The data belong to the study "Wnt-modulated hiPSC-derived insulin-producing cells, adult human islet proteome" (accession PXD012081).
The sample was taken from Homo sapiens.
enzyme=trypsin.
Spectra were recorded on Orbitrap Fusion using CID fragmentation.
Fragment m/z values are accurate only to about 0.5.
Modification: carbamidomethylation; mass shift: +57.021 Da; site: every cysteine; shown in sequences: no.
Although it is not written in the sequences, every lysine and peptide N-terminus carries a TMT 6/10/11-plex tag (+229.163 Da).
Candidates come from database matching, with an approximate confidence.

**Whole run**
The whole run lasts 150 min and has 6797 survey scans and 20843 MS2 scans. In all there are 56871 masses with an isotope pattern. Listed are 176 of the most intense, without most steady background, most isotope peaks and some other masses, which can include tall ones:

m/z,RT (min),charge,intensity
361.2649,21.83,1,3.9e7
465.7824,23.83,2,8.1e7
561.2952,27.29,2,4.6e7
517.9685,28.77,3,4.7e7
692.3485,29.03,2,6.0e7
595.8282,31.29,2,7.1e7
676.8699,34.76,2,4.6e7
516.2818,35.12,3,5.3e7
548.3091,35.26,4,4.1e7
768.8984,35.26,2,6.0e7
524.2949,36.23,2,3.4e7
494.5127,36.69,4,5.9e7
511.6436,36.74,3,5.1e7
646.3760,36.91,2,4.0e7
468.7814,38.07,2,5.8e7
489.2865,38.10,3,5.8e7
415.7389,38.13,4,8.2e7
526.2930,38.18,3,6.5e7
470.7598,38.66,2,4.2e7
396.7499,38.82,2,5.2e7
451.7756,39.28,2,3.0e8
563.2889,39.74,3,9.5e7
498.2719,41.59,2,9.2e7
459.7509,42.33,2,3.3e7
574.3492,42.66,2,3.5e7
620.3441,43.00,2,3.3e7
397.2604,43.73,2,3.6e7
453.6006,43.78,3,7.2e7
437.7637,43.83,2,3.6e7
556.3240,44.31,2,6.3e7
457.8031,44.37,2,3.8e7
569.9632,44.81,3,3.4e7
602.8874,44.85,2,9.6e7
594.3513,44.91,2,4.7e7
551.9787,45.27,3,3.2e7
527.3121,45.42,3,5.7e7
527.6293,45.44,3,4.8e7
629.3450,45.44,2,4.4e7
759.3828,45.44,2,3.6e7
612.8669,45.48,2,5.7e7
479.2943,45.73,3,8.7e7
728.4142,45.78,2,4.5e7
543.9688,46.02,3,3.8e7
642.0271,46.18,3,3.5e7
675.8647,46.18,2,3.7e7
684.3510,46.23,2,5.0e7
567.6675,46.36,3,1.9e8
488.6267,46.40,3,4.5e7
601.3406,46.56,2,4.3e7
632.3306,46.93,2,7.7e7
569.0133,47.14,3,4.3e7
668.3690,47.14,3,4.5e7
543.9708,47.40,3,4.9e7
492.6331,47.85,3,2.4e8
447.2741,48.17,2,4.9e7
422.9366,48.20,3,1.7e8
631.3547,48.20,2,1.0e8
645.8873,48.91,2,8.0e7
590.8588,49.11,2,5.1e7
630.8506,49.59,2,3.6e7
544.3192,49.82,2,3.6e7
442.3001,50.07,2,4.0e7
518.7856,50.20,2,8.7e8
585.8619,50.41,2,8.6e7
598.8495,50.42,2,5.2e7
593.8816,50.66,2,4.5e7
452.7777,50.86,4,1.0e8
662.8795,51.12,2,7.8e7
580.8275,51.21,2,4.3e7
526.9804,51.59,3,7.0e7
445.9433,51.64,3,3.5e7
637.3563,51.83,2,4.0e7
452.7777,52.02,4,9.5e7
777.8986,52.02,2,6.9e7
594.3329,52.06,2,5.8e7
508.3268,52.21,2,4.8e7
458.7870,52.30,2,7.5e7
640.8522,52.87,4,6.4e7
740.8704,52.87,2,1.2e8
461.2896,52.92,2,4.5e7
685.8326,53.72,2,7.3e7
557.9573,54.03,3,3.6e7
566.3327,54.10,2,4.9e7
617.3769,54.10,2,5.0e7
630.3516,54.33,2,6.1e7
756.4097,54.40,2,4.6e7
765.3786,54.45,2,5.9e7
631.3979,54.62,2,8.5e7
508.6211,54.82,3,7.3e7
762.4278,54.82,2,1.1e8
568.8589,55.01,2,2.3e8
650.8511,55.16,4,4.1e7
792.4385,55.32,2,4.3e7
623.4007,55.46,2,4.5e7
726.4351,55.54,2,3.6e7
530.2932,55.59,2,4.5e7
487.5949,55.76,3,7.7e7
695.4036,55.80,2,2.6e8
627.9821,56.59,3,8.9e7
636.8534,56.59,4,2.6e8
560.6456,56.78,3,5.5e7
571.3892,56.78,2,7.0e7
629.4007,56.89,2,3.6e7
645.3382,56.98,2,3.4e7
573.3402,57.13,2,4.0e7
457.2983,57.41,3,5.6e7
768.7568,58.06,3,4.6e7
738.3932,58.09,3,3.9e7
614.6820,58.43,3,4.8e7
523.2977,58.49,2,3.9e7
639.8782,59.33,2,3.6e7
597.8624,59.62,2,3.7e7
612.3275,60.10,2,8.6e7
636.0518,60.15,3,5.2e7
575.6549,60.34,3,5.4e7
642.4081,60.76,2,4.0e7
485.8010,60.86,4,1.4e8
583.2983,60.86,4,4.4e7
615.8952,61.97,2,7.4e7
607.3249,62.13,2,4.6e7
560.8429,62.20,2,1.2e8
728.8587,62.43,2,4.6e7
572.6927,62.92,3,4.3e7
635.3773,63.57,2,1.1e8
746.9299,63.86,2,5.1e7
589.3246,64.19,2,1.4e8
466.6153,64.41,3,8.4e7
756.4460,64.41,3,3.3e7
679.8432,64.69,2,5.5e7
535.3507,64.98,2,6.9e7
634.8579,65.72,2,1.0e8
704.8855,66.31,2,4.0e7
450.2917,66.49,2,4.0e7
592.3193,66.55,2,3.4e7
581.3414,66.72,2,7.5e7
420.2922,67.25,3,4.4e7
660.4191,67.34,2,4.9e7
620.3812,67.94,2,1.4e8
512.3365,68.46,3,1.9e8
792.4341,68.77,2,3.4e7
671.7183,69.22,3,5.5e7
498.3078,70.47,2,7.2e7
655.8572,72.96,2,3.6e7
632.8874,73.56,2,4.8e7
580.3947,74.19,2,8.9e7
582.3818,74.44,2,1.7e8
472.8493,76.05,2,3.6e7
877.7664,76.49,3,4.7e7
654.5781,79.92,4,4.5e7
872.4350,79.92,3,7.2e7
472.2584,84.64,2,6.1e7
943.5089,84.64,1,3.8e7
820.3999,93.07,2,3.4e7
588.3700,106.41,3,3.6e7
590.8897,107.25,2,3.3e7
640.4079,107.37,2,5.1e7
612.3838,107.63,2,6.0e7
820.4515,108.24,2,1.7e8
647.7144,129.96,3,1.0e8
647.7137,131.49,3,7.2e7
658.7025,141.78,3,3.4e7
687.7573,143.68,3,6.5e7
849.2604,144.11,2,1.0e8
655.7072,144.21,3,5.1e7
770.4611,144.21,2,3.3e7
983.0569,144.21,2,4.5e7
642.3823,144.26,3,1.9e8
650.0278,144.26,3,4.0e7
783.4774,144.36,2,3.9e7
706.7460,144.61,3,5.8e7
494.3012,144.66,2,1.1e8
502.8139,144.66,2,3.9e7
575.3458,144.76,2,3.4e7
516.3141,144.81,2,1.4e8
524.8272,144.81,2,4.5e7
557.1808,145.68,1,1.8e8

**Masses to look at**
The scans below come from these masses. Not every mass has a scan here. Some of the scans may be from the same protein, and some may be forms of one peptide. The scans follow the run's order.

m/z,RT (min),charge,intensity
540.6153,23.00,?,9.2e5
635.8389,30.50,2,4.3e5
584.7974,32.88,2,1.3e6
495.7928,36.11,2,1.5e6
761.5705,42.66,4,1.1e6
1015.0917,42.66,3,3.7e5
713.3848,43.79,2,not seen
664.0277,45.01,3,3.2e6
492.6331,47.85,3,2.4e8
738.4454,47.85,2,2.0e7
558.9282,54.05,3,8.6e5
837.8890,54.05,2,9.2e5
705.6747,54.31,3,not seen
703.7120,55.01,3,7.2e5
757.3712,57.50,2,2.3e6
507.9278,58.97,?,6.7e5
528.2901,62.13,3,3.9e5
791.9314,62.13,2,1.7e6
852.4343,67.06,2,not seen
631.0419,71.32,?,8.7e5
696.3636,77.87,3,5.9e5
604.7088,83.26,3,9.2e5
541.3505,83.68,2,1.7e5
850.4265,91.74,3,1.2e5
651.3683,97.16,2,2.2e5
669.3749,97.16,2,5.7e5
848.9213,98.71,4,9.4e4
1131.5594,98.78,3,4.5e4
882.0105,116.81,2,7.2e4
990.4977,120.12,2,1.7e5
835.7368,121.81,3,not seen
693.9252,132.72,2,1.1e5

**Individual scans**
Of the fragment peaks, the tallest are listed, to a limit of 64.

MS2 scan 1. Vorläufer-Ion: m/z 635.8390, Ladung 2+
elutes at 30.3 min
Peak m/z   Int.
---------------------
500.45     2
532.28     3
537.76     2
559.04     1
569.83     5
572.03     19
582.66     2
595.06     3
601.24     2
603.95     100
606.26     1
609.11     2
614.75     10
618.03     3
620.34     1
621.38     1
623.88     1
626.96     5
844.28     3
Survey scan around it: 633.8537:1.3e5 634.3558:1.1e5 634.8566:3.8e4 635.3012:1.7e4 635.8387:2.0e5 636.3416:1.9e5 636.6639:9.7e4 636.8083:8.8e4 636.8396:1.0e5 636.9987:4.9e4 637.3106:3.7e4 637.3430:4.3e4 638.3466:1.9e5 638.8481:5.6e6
Shortlist:
  SATIVM[+15.9949]M[+15.9949]TR | about even
Assigned peaks:
626.96,parent-H2O 2+

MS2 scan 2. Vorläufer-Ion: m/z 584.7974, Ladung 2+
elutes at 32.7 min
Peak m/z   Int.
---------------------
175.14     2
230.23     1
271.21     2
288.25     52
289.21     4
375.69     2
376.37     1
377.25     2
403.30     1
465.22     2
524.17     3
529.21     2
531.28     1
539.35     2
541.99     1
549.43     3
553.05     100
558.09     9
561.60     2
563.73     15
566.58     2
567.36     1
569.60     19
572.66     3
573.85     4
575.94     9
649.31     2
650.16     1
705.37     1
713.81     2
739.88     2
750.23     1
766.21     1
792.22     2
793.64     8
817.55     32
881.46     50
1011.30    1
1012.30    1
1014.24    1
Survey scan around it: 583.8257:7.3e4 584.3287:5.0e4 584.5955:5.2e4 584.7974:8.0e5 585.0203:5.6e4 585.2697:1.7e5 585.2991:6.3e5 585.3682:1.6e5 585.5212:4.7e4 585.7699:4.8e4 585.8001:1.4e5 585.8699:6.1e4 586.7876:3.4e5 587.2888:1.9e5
Shortlist:
  M[+15.9949]PYEDIR | highly likely
Assigned peaks:
288.25,y2
377.25,b1
403.30,y3
575.94,parent-H2O 2+
792.22,y6
881.46,b5

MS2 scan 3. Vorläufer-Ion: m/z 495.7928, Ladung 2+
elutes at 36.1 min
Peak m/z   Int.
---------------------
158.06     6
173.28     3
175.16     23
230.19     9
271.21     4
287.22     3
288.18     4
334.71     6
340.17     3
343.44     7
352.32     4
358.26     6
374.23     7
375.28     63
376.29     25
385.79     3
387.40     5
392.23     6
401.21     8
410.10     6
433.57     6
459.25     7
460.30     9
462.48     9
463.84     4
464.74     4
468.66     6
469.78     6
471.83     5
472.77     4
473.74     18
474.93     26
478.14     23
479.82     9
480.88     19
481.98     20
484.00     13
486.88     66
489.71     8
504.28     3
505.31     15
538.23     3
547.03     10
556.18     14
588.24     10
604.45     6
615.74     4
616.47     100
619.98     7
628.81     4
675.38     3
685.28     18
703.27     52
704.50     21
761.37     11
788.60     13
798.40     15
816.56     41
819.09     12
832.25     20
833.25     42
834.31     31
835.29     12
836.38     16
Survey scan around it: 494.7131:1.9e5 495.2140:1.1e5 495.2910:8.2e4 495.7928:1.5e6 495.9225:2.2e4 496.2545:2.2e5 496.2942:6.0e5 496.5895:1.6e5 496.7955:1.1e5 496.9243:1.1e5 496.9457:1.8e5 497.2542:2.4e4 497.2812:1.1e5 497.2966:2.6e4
Shortlist:
  GSIESLR | almost certain
Assigned peaks:
158.06,y1-NH3
175.16,y1
271.21,y2-NH3
287.22,b1
288.18,y2
358.26,y3-NH3
374.23,b2
375.28,y3
459.25,a3
486.88,parent-H2O 2+
504.28,y4
616.47,b4
675.38,a5
685.28,b5-H2O
703.27,b5
798.40,b6-H2O
816.56,b6

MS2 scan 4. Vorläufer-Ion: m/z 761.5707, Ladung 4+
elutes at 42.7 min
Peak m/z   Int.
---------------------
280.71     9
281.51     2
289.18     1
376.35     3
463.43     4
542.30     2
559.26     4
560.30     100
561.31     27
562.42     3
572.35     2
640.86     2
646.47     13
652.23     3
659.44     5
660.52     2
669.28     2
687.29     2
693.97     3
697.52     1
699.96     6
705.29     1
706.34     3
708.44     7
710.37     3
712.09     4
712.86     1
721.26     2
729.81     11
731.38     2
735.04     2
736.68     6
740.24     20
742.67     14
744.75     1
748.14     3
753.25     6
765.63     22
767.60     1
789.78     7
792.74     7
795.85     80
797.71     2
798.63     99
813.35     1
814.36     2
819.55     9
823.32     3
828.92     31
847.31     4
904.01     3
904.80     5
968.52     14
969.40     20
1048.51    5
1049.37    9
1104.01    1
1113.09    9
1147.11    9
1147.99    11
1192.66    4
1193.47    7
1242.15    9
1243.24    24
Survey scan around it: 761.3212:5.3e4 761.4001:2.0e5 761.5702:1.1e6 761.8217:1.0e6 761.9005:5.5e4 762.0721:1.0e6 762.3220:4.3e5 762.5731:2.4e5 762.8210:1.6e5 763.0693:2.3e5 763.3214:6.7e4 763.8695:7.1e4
Shortlist:
  CGGNCACCLHNCNECQCVPSK | almost certain
Assigned peaks:
280.71,y3 2+
376.35,y1
463.43,y2
560.30,y3
561.31,y3 isotope
659.44,y4
660.52,y4 isotope
710.37,b10 2+
819.55,y5
1049.37,b15 2+
1113.09,b16 2+

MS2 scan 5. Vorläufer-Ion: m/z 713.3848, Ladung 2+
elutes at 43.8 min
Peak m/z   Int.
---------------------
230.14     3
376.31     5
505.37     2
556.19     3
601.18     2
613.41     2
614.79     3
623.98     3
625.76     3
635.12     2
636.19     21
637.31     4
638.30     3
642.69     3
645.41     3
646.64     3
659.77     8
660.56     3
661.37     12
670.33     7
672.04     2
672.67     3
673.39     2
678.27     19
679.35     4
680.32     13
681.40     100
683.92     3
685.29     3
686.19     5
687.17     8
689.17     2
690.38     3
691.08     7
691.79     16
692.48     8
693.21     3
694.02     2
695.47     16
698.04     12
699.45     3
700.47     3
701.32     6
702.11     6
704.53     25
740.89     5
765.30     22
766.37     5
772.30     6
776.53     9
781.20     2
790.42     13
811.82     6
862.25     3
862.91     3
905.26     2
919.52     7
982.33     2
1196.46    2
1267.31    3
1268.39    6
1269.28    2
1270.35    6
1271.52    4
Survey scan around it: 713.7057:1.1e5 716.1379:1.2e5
Shortlist:
  GSFDEPTSK | almost certain
Assigned peaks:
376.31,y1
636.19,b4
637.31,b4 isotope
661.37,y4
704.53,parent-H2O 2+
765.30,b5
766.37,b5 isotope
772.30,y5-H2O
790.42,y5
862.25,b6

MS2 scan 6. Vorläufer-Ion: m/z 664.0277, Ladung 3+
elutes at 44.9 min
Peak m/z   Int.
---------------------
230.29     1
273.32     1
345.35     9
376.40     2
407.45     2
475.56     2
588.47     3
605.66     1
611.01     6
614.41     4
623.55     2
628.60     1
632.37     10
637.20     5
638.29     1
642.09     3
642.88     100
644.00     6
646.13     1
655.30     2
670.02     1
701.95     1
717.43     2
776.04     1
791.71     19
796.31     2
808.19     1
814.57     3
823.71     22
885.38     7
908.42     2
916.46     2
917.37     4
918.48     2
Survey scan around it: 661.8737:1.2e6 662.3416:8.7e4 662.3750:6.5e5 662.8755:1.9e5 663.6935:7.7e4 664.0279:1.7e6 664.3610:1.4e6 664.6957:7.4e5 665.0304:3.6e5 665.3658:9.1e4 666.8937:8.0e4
Shortlist:
  DPSQRPSM[+15.9949]EEIVK | almost certain
Assigned peaks:
345.35,b1
376.40,y1
475.56,y2
588.47,y3
814.57,y12-H2O 2+
823.71,y12 2+

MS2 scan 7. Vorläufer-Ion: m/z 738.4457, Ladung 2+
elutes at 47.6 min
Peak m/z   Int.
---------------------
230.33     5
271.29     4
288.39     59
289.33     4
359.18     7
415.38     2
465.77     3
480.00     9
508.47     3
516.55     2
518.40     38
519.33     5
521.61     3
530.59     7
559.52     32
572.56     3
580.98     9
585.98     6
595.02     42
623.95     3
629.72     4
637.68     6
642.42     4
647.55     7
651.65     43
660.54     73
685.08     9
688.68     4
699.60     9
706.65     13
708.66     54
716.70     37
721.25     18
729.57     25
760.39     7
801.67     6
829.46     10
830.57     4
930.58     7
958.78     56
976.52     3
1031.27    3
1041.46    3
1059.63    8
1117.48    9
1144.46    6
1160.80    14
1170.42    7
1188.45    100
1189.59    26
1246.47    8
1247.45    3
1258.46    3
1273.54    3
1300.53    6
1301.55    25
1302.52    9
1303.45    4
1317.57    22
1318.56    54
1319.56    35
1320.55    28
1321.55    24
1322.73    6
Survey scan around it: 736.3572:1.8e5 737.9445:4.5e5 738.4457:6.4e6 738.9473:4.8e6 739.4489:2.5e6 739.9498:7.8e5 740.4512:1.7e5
Shortlist:
  EKIETELR | almost certain
Assigned peaks:
271.29,y2-NH3
288.39,y2
359.18,b1
480.00,b4 2+
518.40,y4
519.33,y4 isotope
559.52,y7 2+
595.02,b6 2+
651.65,b7 2+
699.60,b2-NH3
716.70,b2
729.57,parent-H2O 2+
760.39,y6
801.67,a3
829.46,b3
830.57,b3 isotope
930.58,a4
958.78,b4
1059.63,b5
1117.48,y7
1160.80,a6
1188.45,b6
1189.59,b6 isotope
1301.55,b7
1302.52,b7 isotope

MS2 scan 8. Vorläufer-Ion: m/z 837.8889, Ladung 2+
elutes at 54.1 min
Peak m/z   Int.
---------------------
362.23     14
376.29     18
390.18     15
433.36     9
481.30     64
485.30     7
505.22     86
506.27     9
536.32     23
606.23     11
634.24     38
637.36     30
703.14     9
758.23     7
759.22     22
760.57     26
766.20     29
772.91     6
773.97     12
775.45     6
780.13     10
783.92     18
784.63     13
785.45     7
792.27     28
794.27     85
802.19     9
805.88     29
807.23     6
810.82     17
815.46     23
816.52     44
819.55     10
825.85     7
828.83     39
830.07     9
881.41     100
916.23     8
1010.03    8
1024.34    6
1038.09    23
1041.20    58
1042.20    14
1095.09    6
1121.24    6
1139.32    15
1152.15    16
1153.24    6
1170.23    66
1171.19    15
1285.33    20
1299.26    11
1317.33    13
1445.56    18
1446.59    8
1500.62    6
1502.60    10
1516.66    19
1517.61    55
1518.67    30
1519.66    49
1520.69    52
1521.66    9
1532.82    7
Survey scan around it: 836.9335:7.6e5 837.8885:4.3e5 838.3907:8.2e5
Shortlist:
  CDECPFTCK | almost certain
Assigned peaks:
362.23,a1
376.29,y1
390.18,b1
505.22,b2
506.27,b2 isotope
536.32,y2
606.23,a3
634.24,b3
637.36,y3
794.27,b4
828.83,parent-H2O 2+
881.41,y5
1024.34,y6-NH3
1041.20,y6
1042.20,y6 isotope
1121.24,b7-H2O
1139.32,b7
1170.23,y7
1171.19,y7 isotope
1285.33,y8
1299.26,b8

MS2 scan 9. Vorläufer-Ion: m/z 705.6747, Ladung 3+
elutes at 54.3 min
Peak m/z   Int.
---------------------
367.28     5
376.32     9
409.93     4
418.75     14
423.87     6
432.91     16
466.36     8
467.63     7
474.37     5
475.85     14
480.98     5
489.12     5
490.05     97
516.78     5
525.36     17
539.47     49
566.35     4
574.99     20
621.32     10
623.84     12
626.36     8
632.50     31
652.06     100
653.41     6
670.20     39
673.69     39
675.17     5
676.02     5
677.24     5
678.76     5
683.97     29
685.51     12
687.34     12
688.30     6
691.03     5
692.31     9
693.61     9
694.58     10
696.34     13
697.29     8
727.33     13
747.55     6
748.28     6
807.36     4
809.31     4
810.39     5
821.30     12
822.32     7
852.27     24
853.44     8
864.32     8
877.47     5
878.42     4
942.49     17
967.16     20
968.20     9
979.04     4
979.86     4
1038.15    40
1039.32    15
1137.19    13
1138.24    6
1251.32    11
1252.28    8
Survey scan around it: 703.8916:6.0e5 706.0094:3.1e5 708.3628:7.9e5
Shortlist:
  HVCTHNVADCAFLEGR | almost certain
Assigned peaks:
432.91,b5 2+
490.05,b6 2+
539.47,b7 2+
574.99,b8 2+
621.32,y5
626.36,y11 2+
632.50,b9 2+
675.17,y6-NH3
692.31,y6
694.58,y12 2+
727.33,b4
747.55,b11 2+
821.30,b12 2+
852.27,y7
853.44,y7 isotope
864.32,b5
942.49,b14 2+
967.16,y8
968.20,y8 isotope
1038.15,y9
1039.32,y9 isotope
1137.19,y10
1138.24,y10 isotope
1251.32,y11
1252.28,y11 isotope

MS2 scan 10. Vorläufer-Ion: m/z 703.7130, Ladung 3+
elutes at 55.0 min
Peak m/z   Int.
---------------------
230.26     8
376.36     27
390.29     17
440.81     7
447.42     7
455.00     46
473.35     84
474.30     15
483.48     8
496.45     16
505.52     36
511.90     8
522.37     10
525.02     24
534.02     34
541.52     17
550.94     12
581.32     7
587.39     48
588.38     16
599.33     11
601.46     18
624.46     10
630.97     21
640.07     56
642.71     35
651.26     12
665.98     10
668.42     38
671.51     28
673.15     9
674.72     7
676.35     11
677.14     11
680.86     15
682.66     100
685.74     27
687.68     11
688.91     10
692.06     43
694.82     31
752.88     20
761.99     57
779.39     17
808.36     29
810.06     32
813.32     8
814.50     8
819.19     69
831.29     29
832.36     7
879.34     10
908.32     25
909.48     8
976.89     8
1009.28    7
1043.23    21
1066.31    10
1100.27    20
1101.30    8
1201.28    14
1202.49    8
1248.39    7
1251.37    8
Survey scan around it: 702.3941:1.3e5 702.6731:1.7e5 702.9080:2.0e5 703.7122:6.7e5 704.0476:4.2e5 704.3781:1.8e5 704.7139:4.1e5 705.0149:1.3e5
Shortlist:
  VLVTHETGPDEDNPK | almost certain
Assigned peaks:
376.36,y1
390.29,b5 2+
455.00,b6 2+
473.35,y2
474.30,y2 isotope
496.45,b7-H2O 2+
505.52,b7 2+
522.37,y7 2+
525.02,b8-H2O 2+
534.02,b8 2+
550.94,y8 2+
587.39,y3
588.38,y3 isotope
601.46,y9 2+
624.46,b4-H2O
630.97,b10-H2O 2+
640.07,b10 2+
665.98,y10 2+
752.88,b12-H2O 2+
761.99,b12 2+
779.39,b5
810.06,b13-H2O 2+
813.32,y5-H2O
819.19,b13 2+
831.29,y5
832.36,y5 isotope
908.32,b6
909.48,b6 isotope
1009.28,b7

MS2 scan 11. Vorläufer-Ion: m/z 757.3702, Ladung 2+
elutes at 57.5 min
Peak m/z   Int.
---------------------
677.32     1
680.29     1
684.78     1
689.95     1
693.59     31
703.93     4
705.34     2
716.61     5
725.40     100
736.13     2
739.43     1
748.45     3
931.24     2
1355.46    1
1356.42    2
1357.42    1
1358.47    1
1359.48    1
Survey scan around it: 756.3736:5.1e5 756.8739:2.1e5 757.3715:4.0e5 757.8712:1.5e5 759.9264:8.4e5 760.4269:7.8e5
Shortlist:
  LTNFPEM[+15.9949]M[+15.9949]NR | about even
Assigned peaks:
705.34,b4
748.45,parent-H2O 2+

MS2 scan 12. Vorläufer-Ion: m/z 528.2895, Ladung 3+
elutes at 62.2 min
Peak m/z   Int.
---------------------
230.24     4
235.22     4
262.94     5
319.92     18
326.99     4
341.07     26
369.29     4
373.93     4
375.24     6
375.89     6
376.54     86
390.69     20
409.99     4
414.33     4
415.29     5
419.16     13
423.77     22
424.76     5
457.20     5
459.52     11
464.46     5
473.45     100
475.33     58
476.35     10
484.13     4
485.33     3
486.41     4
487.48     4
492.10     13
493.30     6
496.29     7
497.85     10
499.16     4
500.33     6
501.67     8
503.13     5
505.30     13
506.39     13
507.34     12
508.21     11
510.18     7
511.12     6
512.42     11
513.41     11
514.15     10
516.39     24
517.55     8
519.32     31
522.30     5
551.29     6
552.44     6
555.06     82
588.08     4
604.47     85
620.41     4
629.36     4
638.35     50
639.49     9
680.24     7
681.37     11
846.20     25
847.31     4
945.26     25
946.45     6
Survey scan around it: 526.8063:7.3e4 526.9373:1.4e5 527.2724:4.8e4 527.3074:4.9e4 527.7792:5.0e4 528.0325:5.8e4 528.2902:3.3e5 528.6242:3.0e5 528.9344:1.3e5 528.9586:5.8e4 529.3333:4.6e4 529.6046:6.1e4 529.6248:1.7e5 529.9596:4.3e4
Shortlist:
  TPCEEVYVK | almost certain
Assigned peaks:
319.92,y3 2+
369.29,y4 2+
376.54,y1
423.77,b5 2+
473.45,b6 2+
475.33,y2
476.35,y2 isotope
555.06,b7 2+
604.47,b8 2+
638.35,y3
639.49,y3 isotope
846.20,b5
847.31,b5 isotope
945.26,b6
946.45,b6 isotope

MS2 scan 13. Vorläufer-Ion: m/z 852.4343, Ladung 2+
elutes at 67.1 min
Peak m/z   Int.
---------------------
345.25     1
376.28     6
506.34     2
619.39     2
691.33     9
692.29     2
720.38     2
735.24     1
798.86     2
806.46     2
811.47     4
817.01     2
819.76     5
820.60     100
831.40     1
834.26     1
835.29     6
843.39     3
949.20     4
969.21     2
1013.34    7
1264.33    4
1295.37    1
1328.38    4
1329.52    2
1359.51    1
Shortlist:
  DGM[+15.9949]SVYDSLDK | almost certain
Assigned peaks:
376.28,y1
691.33,y4
692.29,y4 isotope
735.24,b5
806.46,y5
843.39,parent-H2O 2+
969.21,y6
1013.34,b7
1328.38,b10
1329.52,b10 isotope

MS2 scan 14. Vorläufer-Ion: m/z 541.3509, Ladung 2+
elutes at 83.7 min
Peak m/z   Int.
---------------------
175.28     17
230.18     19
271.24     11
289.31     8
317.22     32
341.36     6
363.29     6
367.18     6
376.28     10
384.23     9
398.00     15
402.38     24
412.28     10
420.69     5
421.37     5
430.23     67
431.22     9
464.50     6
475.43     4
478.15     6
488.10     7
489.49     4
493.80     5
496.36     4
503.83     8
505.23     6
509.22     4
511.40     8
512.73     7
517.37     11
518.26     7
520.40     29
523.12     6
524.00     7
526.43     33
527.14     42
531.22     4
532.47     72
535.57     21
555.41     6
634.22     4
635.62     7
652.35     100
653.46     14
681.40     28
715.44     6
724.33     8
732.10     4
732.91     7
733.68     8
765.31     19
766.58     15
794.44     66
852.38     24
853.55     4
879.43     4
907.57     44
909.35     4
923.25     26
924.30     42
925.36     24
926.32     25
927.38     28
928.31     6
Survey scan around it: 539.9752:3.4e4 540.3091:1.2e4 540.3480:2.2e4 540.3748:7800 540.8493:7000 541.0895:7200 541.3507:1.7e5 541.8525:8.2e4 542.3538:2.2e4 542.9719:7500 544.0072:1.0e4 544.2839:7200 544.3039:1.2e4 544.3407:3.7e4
Shortlist:
  SLPPGLLR | almost certain
Assigned peaks:
289.31,a1
317.22,b1
384.23,y3-NH3
402.38,a2
412.28,b2-H2O
430.23,b2
431.22,b2 isotope
509.22,b3-H2O
527.14,b3
532.47,parent-H2O 2+
555.41,y5
652.35,y6
653.46,y6 isotope
681.40,b5
765.31,y7
794.44,b6
907.57,b7

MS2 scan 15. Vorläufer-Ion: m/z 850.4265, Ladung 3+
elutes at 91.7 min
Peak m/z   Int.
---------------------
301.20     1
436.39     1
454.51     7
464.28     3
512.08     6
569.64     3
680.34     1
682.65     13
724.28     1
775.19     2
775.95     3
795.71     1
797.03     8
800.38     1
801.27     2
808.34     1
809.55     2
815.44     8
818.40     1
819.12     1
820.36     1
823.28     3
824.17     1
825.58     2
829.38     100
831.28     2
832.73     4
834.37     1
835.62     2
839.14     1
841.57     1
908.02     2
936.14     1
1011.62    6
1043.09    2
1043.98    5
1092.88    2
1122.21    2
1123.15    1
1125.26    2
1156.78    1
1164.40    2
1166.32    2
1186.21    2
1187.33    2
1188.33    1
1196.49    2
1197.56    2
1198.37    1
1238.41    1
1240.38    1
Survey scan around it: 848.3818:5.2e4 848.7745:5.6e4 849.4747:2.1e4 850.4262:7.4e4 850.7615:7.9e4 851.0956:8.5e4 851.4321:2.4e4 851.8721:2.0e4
Shortlist:
  AYPYM[+15.9949]EGEPEDDVYLKR | almost certain
Assigned peaks:
454.51,y5 2+
464.28,b2
512.08,y6 2+
569.64,y7 2+
682.65,y9 2+
1043.98,y15 2+
1125.26,y16 2+

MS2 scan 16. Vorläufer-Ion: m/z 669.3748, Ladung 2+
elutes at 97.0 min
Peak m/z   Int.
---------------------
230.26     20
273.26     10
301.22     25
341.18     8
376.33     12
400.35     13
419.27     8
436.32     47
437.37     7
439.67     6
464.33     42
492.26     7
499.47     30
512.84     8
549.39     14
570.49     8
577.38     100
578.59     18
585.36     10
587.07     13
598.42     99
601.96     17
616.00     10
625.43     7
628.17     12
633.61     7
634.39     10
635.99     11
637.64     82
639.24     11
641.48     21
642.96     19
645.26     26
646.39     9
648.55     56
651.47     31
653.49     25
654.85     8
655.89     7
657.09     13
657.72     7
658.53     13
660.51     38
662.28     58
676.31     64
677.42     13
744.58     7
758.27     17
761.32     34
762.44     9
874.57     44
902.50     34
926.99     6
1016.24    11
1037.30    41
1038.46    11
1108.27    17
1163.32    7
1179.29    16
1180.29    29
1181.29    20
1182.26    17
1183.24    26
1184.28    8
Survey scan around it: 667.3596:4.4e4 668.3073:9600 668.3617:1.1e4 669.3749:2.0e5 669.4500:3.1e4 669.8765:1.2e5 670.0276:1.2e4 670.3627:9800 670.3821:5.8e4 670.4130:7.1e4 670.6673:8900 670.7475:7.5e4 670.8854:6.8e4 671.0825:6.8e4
Shortlist:
  AYLVPENFR | almost certain
Assigned peaks:
273.26,a1
301.22,b1
419.27,y3-NH3
436.32,y3 or a2
464.33,b2
549.39,a3
577.38,b3
645.26,y5-NH3
646.39,y5-NH3 isotope
658.53,b4-H2O
660.51,parent-H2O 2+
662.28,y5
676.31,b4
677.42,b4 isotope
761.32,y6
762.44,y6 isotope
874.57,y7
902.50,b6
1037.30,y8
1038.46,y8 isotope

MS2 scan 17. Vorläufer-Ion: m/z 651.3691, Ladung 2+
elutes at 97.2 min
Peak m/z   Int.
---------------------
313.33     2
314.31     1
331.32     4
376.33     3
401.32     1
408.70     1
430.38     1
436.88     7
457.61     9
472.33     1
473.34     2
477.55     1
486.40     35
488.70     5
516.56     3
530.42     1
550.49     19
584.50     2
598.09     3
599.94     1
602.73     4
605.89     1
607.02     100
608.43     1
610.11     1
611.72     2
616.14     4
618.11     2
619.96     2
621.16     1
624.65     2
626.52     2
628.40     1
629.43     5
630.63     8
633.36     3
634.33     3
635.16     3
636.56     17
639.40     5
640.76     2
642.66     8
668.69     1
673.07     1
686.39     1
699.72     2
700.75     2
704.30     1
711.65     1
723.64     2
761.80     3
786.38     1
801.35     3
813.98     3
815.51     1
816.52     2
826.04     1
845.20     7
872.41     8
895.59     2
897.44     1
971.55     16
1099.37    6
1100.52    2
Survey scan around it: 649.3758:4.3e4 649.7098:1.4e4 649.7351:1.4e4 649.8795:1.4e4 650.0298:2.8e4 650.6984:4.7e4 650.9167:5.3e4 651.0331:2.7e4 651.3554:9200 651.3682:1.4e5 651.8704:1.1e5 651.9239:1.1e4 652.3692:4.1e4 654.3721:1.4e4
Shortlist: no reliable match

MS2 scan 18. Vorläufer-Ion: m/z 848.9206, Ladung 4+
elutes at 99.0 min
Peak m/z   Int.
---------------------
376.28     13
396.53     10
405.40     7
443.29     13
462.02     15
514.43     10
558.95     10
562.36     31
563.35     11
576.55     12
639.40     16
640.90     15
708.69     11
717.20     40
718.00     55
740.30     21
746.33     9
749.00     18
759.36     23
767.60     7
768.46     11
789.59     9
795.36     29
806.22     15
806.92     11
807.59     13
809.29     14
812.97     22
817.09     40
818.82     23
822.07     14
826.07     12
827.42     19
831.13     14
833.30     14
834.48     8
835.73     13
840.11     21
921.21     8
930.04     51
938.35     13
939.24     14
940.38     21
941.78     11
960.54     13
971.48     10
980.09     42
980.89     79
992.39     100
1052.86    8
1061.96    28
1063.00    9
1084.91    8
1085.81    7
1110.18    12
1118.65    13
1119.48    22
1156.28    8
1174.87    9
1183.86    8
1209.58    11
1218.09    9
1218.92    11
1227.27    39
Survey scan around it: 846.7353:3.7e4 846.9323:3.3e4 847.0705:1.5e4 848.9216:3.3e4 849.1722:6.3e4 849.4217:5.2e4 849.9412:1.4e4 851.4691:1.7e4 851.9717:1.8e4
Shortlist:
  VNPVTSLSENYTCSDSEESSEKDK | almost certain
Assigned peaks:
376.28,y1
443.29,b2
639.40,b4
640.90,y7 2+
740.30,b5
749.00,y9 2+
767.60,b12 2+
789.59,y16 3+
809.29,b6-H2O
827.42,b6
930.04,y12 2+
980.89,y13 2+
992.39,b16 2+
1052.86,y14-H2O 2+
1061.96,y14 2+
1119.48,y15 2+
1183.86,y16 2+
1227.27,y17 2+

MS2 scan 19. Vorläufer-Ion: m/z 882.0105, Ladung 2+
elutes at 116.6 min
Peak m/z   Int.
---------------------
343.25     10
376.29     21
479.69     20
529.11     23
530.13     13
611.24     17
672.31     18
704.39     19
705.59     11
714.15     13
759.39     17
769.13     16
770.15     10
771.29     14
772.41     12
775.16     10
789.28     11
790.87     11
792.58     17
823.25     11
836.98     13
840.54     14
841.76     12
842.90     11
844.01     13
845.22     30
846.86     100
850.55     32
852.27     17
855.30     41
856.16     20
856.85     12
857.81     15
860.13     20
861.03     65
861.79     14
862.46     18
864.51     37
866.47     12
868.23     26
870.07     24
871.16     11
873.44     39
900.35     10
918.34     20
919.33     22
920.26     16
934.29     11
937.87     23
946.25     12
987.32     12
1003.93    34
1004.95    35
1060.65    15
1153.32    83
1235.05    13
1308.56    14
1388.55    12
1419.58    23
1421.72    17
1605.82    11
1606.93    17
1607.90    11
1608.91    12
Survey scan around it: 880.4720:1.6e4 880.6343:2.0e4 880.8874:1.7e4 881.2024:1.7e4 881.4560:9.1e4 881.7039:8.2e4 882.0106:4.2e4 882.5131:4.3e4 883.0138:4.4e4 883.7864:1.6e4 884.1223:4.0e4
Shortlist:
  ILNCDTITQVK | highly likely
Assigned peaks:
343.25,b1
376.29,y1
704.39,y4
705.59,y4 isotope
845.22,b5
918.34,y6
946.25,b6

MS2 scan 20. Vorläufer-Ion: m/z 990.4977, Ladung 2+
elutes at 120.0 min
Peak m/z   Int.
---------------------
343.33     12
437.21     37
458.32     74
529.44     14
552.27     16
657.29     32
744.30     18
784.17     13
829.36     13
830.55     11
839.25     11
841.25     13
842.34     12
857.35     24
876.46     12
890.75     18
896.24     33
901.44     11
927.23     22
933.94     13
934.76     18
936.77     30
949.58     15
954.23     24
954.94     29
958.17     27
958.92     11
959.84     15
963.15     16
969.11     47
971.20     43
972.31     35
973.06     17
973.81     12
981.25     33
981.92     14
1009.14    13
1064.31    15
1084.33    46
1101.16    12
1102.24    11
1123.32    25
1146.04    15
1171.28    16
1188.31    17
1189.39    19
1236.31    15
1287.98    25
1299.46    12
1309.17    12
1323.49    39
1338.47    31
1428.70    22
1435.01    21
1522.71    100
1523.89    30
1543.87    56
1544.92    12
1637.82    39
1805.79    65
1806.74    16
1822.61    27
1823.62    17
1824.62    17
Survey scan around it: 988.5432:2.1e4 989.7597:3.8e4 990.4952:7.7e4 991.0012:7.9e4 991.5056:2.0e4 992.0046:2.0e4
Shortlist:
  LDAQSLNLSQEDFDR | almost certain
Assigned peaks:
343.33,b1
437.21,y3
458.32,b2
529.44,b3
552.27,y4
657.29,b4
744.30,b5
829.36,a6
839.25,b6-H2O
857.35,b6
896.24,y7
971.20,b7
981.25,parent-H2O 2+
1009.14,y8
1084.33,b8
1123.32,y9
1236.31,y10
1299.46,b10
1323.49,y11
1428.70,b11
1522.71,y13
1523.89,y13 isotope
1543.87,b12
1544.92,b12 isotope
1637.82,y14
1805.79,b14
1806.74,b14 isotope

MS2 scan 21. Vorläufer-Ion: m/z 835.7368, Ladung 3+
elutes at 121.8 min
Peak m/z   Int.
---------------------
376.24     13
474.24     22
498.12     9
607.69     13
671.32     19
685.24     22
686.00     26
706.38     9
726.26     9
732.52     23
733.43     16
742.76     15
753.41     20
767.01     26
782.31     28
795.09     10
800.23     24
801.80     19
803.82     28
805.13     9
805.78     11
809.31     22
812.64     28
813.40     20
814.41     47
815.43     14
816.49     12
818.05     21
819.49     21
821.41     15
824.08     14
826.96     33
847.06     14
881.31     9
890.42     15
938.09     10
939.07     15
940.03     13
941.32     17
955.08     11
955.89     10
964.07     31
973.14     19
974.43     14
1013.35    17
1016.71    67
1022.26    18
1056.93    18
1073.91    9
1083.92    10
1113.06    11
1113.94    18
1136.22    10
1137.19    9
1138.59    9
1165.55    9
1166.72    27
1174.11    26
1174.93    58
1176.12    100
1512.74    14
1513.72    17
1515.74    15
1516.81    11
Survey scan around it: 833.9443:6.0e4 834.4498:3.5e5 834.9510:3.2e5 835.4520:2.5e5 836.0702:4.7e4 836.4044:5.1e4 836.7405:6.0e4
Shortlist:
  EDKYSCQYCSFVSAFR | almost certain
Assigned peaks:
376.24,y3-NH3
474.24,b2
685.24,b7 2+
726.26,y6
767.01,b8 2+
814.41,b3-NH3
815.43,b3-NH3 isotope
847.06,b9 2+
890.42,b10 2+
955.08,b11-H2O 2+
964.07,b11 2+
1013.35,b12 2+
1016.71,y14 2+
1056.93,b13 2+
1073.91,y15 2+

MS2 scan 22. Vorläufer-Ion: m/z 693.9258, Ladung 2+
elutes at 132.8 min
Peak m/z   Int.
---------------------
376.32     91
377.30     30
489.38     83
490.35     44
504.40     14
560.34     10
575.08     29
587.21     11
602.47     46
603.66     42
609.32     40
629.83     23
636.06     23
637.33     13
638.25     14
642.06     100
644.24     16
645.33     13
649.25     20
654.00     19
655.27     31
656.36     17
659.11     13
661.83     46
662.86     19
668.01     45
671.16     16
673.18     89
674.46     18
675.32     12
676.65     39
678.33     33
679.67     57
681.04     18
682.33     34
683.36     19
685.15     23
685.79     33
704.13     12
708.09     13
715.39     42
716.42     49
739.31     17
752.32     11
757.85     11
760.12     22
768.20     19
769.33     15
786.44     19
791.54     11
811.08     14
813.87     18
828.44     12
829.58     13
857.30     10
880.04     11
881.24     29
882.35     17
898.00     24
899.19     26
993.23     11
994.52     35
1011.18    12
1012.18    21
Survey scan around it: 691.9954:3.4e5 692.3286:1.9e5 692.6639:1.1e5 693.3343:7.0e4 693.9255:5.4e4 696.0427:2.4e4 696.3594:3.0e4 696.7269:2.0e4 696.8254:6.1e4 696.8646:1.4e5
Shortlist: no reliable match

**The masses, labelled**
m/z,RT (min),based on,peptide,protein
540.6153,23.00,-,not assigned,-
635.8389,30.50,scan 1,SATIVM[+15.9949]M[+15.9949]TR (uncertain),"PTPRS, if the peptide is right"
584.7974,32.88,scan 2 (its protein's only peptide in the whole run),M[+15.9949]PYEDIR,DIAPH2 (rests on one peptide)
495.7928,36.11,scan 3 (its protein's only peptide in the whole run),GSIESLR,XPO4 (rests on one peptide)
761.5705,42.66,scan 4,CGGNCACCLHNCNECQCVPSK,PDGFC
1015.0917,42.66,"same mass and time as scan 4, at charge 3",CGGNCACCLHNCNECQCVPSK,PDGFC
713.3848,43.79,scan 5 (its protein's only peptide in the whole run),GSFDEPTSK,PRKG2 (rests on one peptide)
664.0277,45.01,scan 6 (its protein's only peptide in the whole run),DPSQRPSM[+15.9949]EEIVK,MAP3K7 (rests on one peptide)
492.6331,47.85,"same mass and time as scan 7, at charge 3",EKIETELR,YWHAZ
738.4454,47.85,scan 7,EKIETELR,YWHAZ
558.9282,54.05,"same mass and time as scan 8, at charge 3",CDECPFTCK,ZNF462
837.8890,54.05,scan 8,CDECPFTCK,ZNF462
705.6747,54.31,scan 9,HVCTHNVADCAFLEGR,PLXNA1
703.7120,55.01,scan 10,VLVTHETGPDEDNPK,PLXNA4
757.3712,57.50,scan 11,LTNFPEM[+15.9949]M[+15.9949]NR (uncertain),"COPS2, if the peptide is right"
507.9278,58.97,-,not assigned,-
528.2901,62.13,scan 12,TPCEEVYVK,FLNC
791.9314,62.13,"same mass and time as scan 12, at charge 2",TPCEEVYVK,FLNC
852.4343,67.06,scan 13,DGM[+15.9949]SVYDSLDK,ARAF
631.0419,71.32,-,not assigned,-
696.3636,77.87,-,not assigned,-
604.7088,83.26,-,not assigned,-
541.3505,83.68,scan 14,SLPPGLLR,PDE3A
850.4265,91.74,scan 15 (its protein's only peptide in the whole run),AYPYM[+15.9949]EGEPEDDVYLKR,MRPL1 (rests on one peptide)
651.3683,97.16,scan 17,not assigned,-
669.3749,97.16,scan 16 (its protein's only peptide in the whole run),AYLVPENFR,ZNF598 (rests on one peptide)
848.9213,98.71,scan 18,VNPVTSLSENYTCSDSEESSEKDK,PDE3A
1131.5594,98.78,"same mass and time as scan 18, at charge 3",VNPVTSLSENYTCSDSEESSEKDK,PDE3A
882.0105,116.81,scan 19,ILNCDTITQVK,PLXNA4
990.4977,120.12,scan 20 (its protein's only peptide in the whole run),LDAQSLNLSQEDFDR,RABGEF1 (rests on one peptide)
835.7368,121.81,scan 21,EDKYSCQYCSFVSAFR,ZNF462
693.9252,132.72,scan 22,not assigned,-

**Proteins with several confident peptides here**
- Scans 8 and 21: 2 peptides of Zinc finger protein 462 (ZNF462, Q96JM2). These scans cover residues 472-480 and 2022-2037 of its 2506 residues.
- Scans 10 and 19: 2 peptides of Plexin-A4 (PLXNA4, Q9HCM2). These scans cover residues 80-94 and 1519-1529 of its 1894 residues.
- Scans 14 and 18: 2 peptides of cGMP-inhibited 3',5'-cyclic phosphodiesterase 3A (PDE3A, Q14432). These scans cover residues 395-418 and 428-435 of its 1141 residues.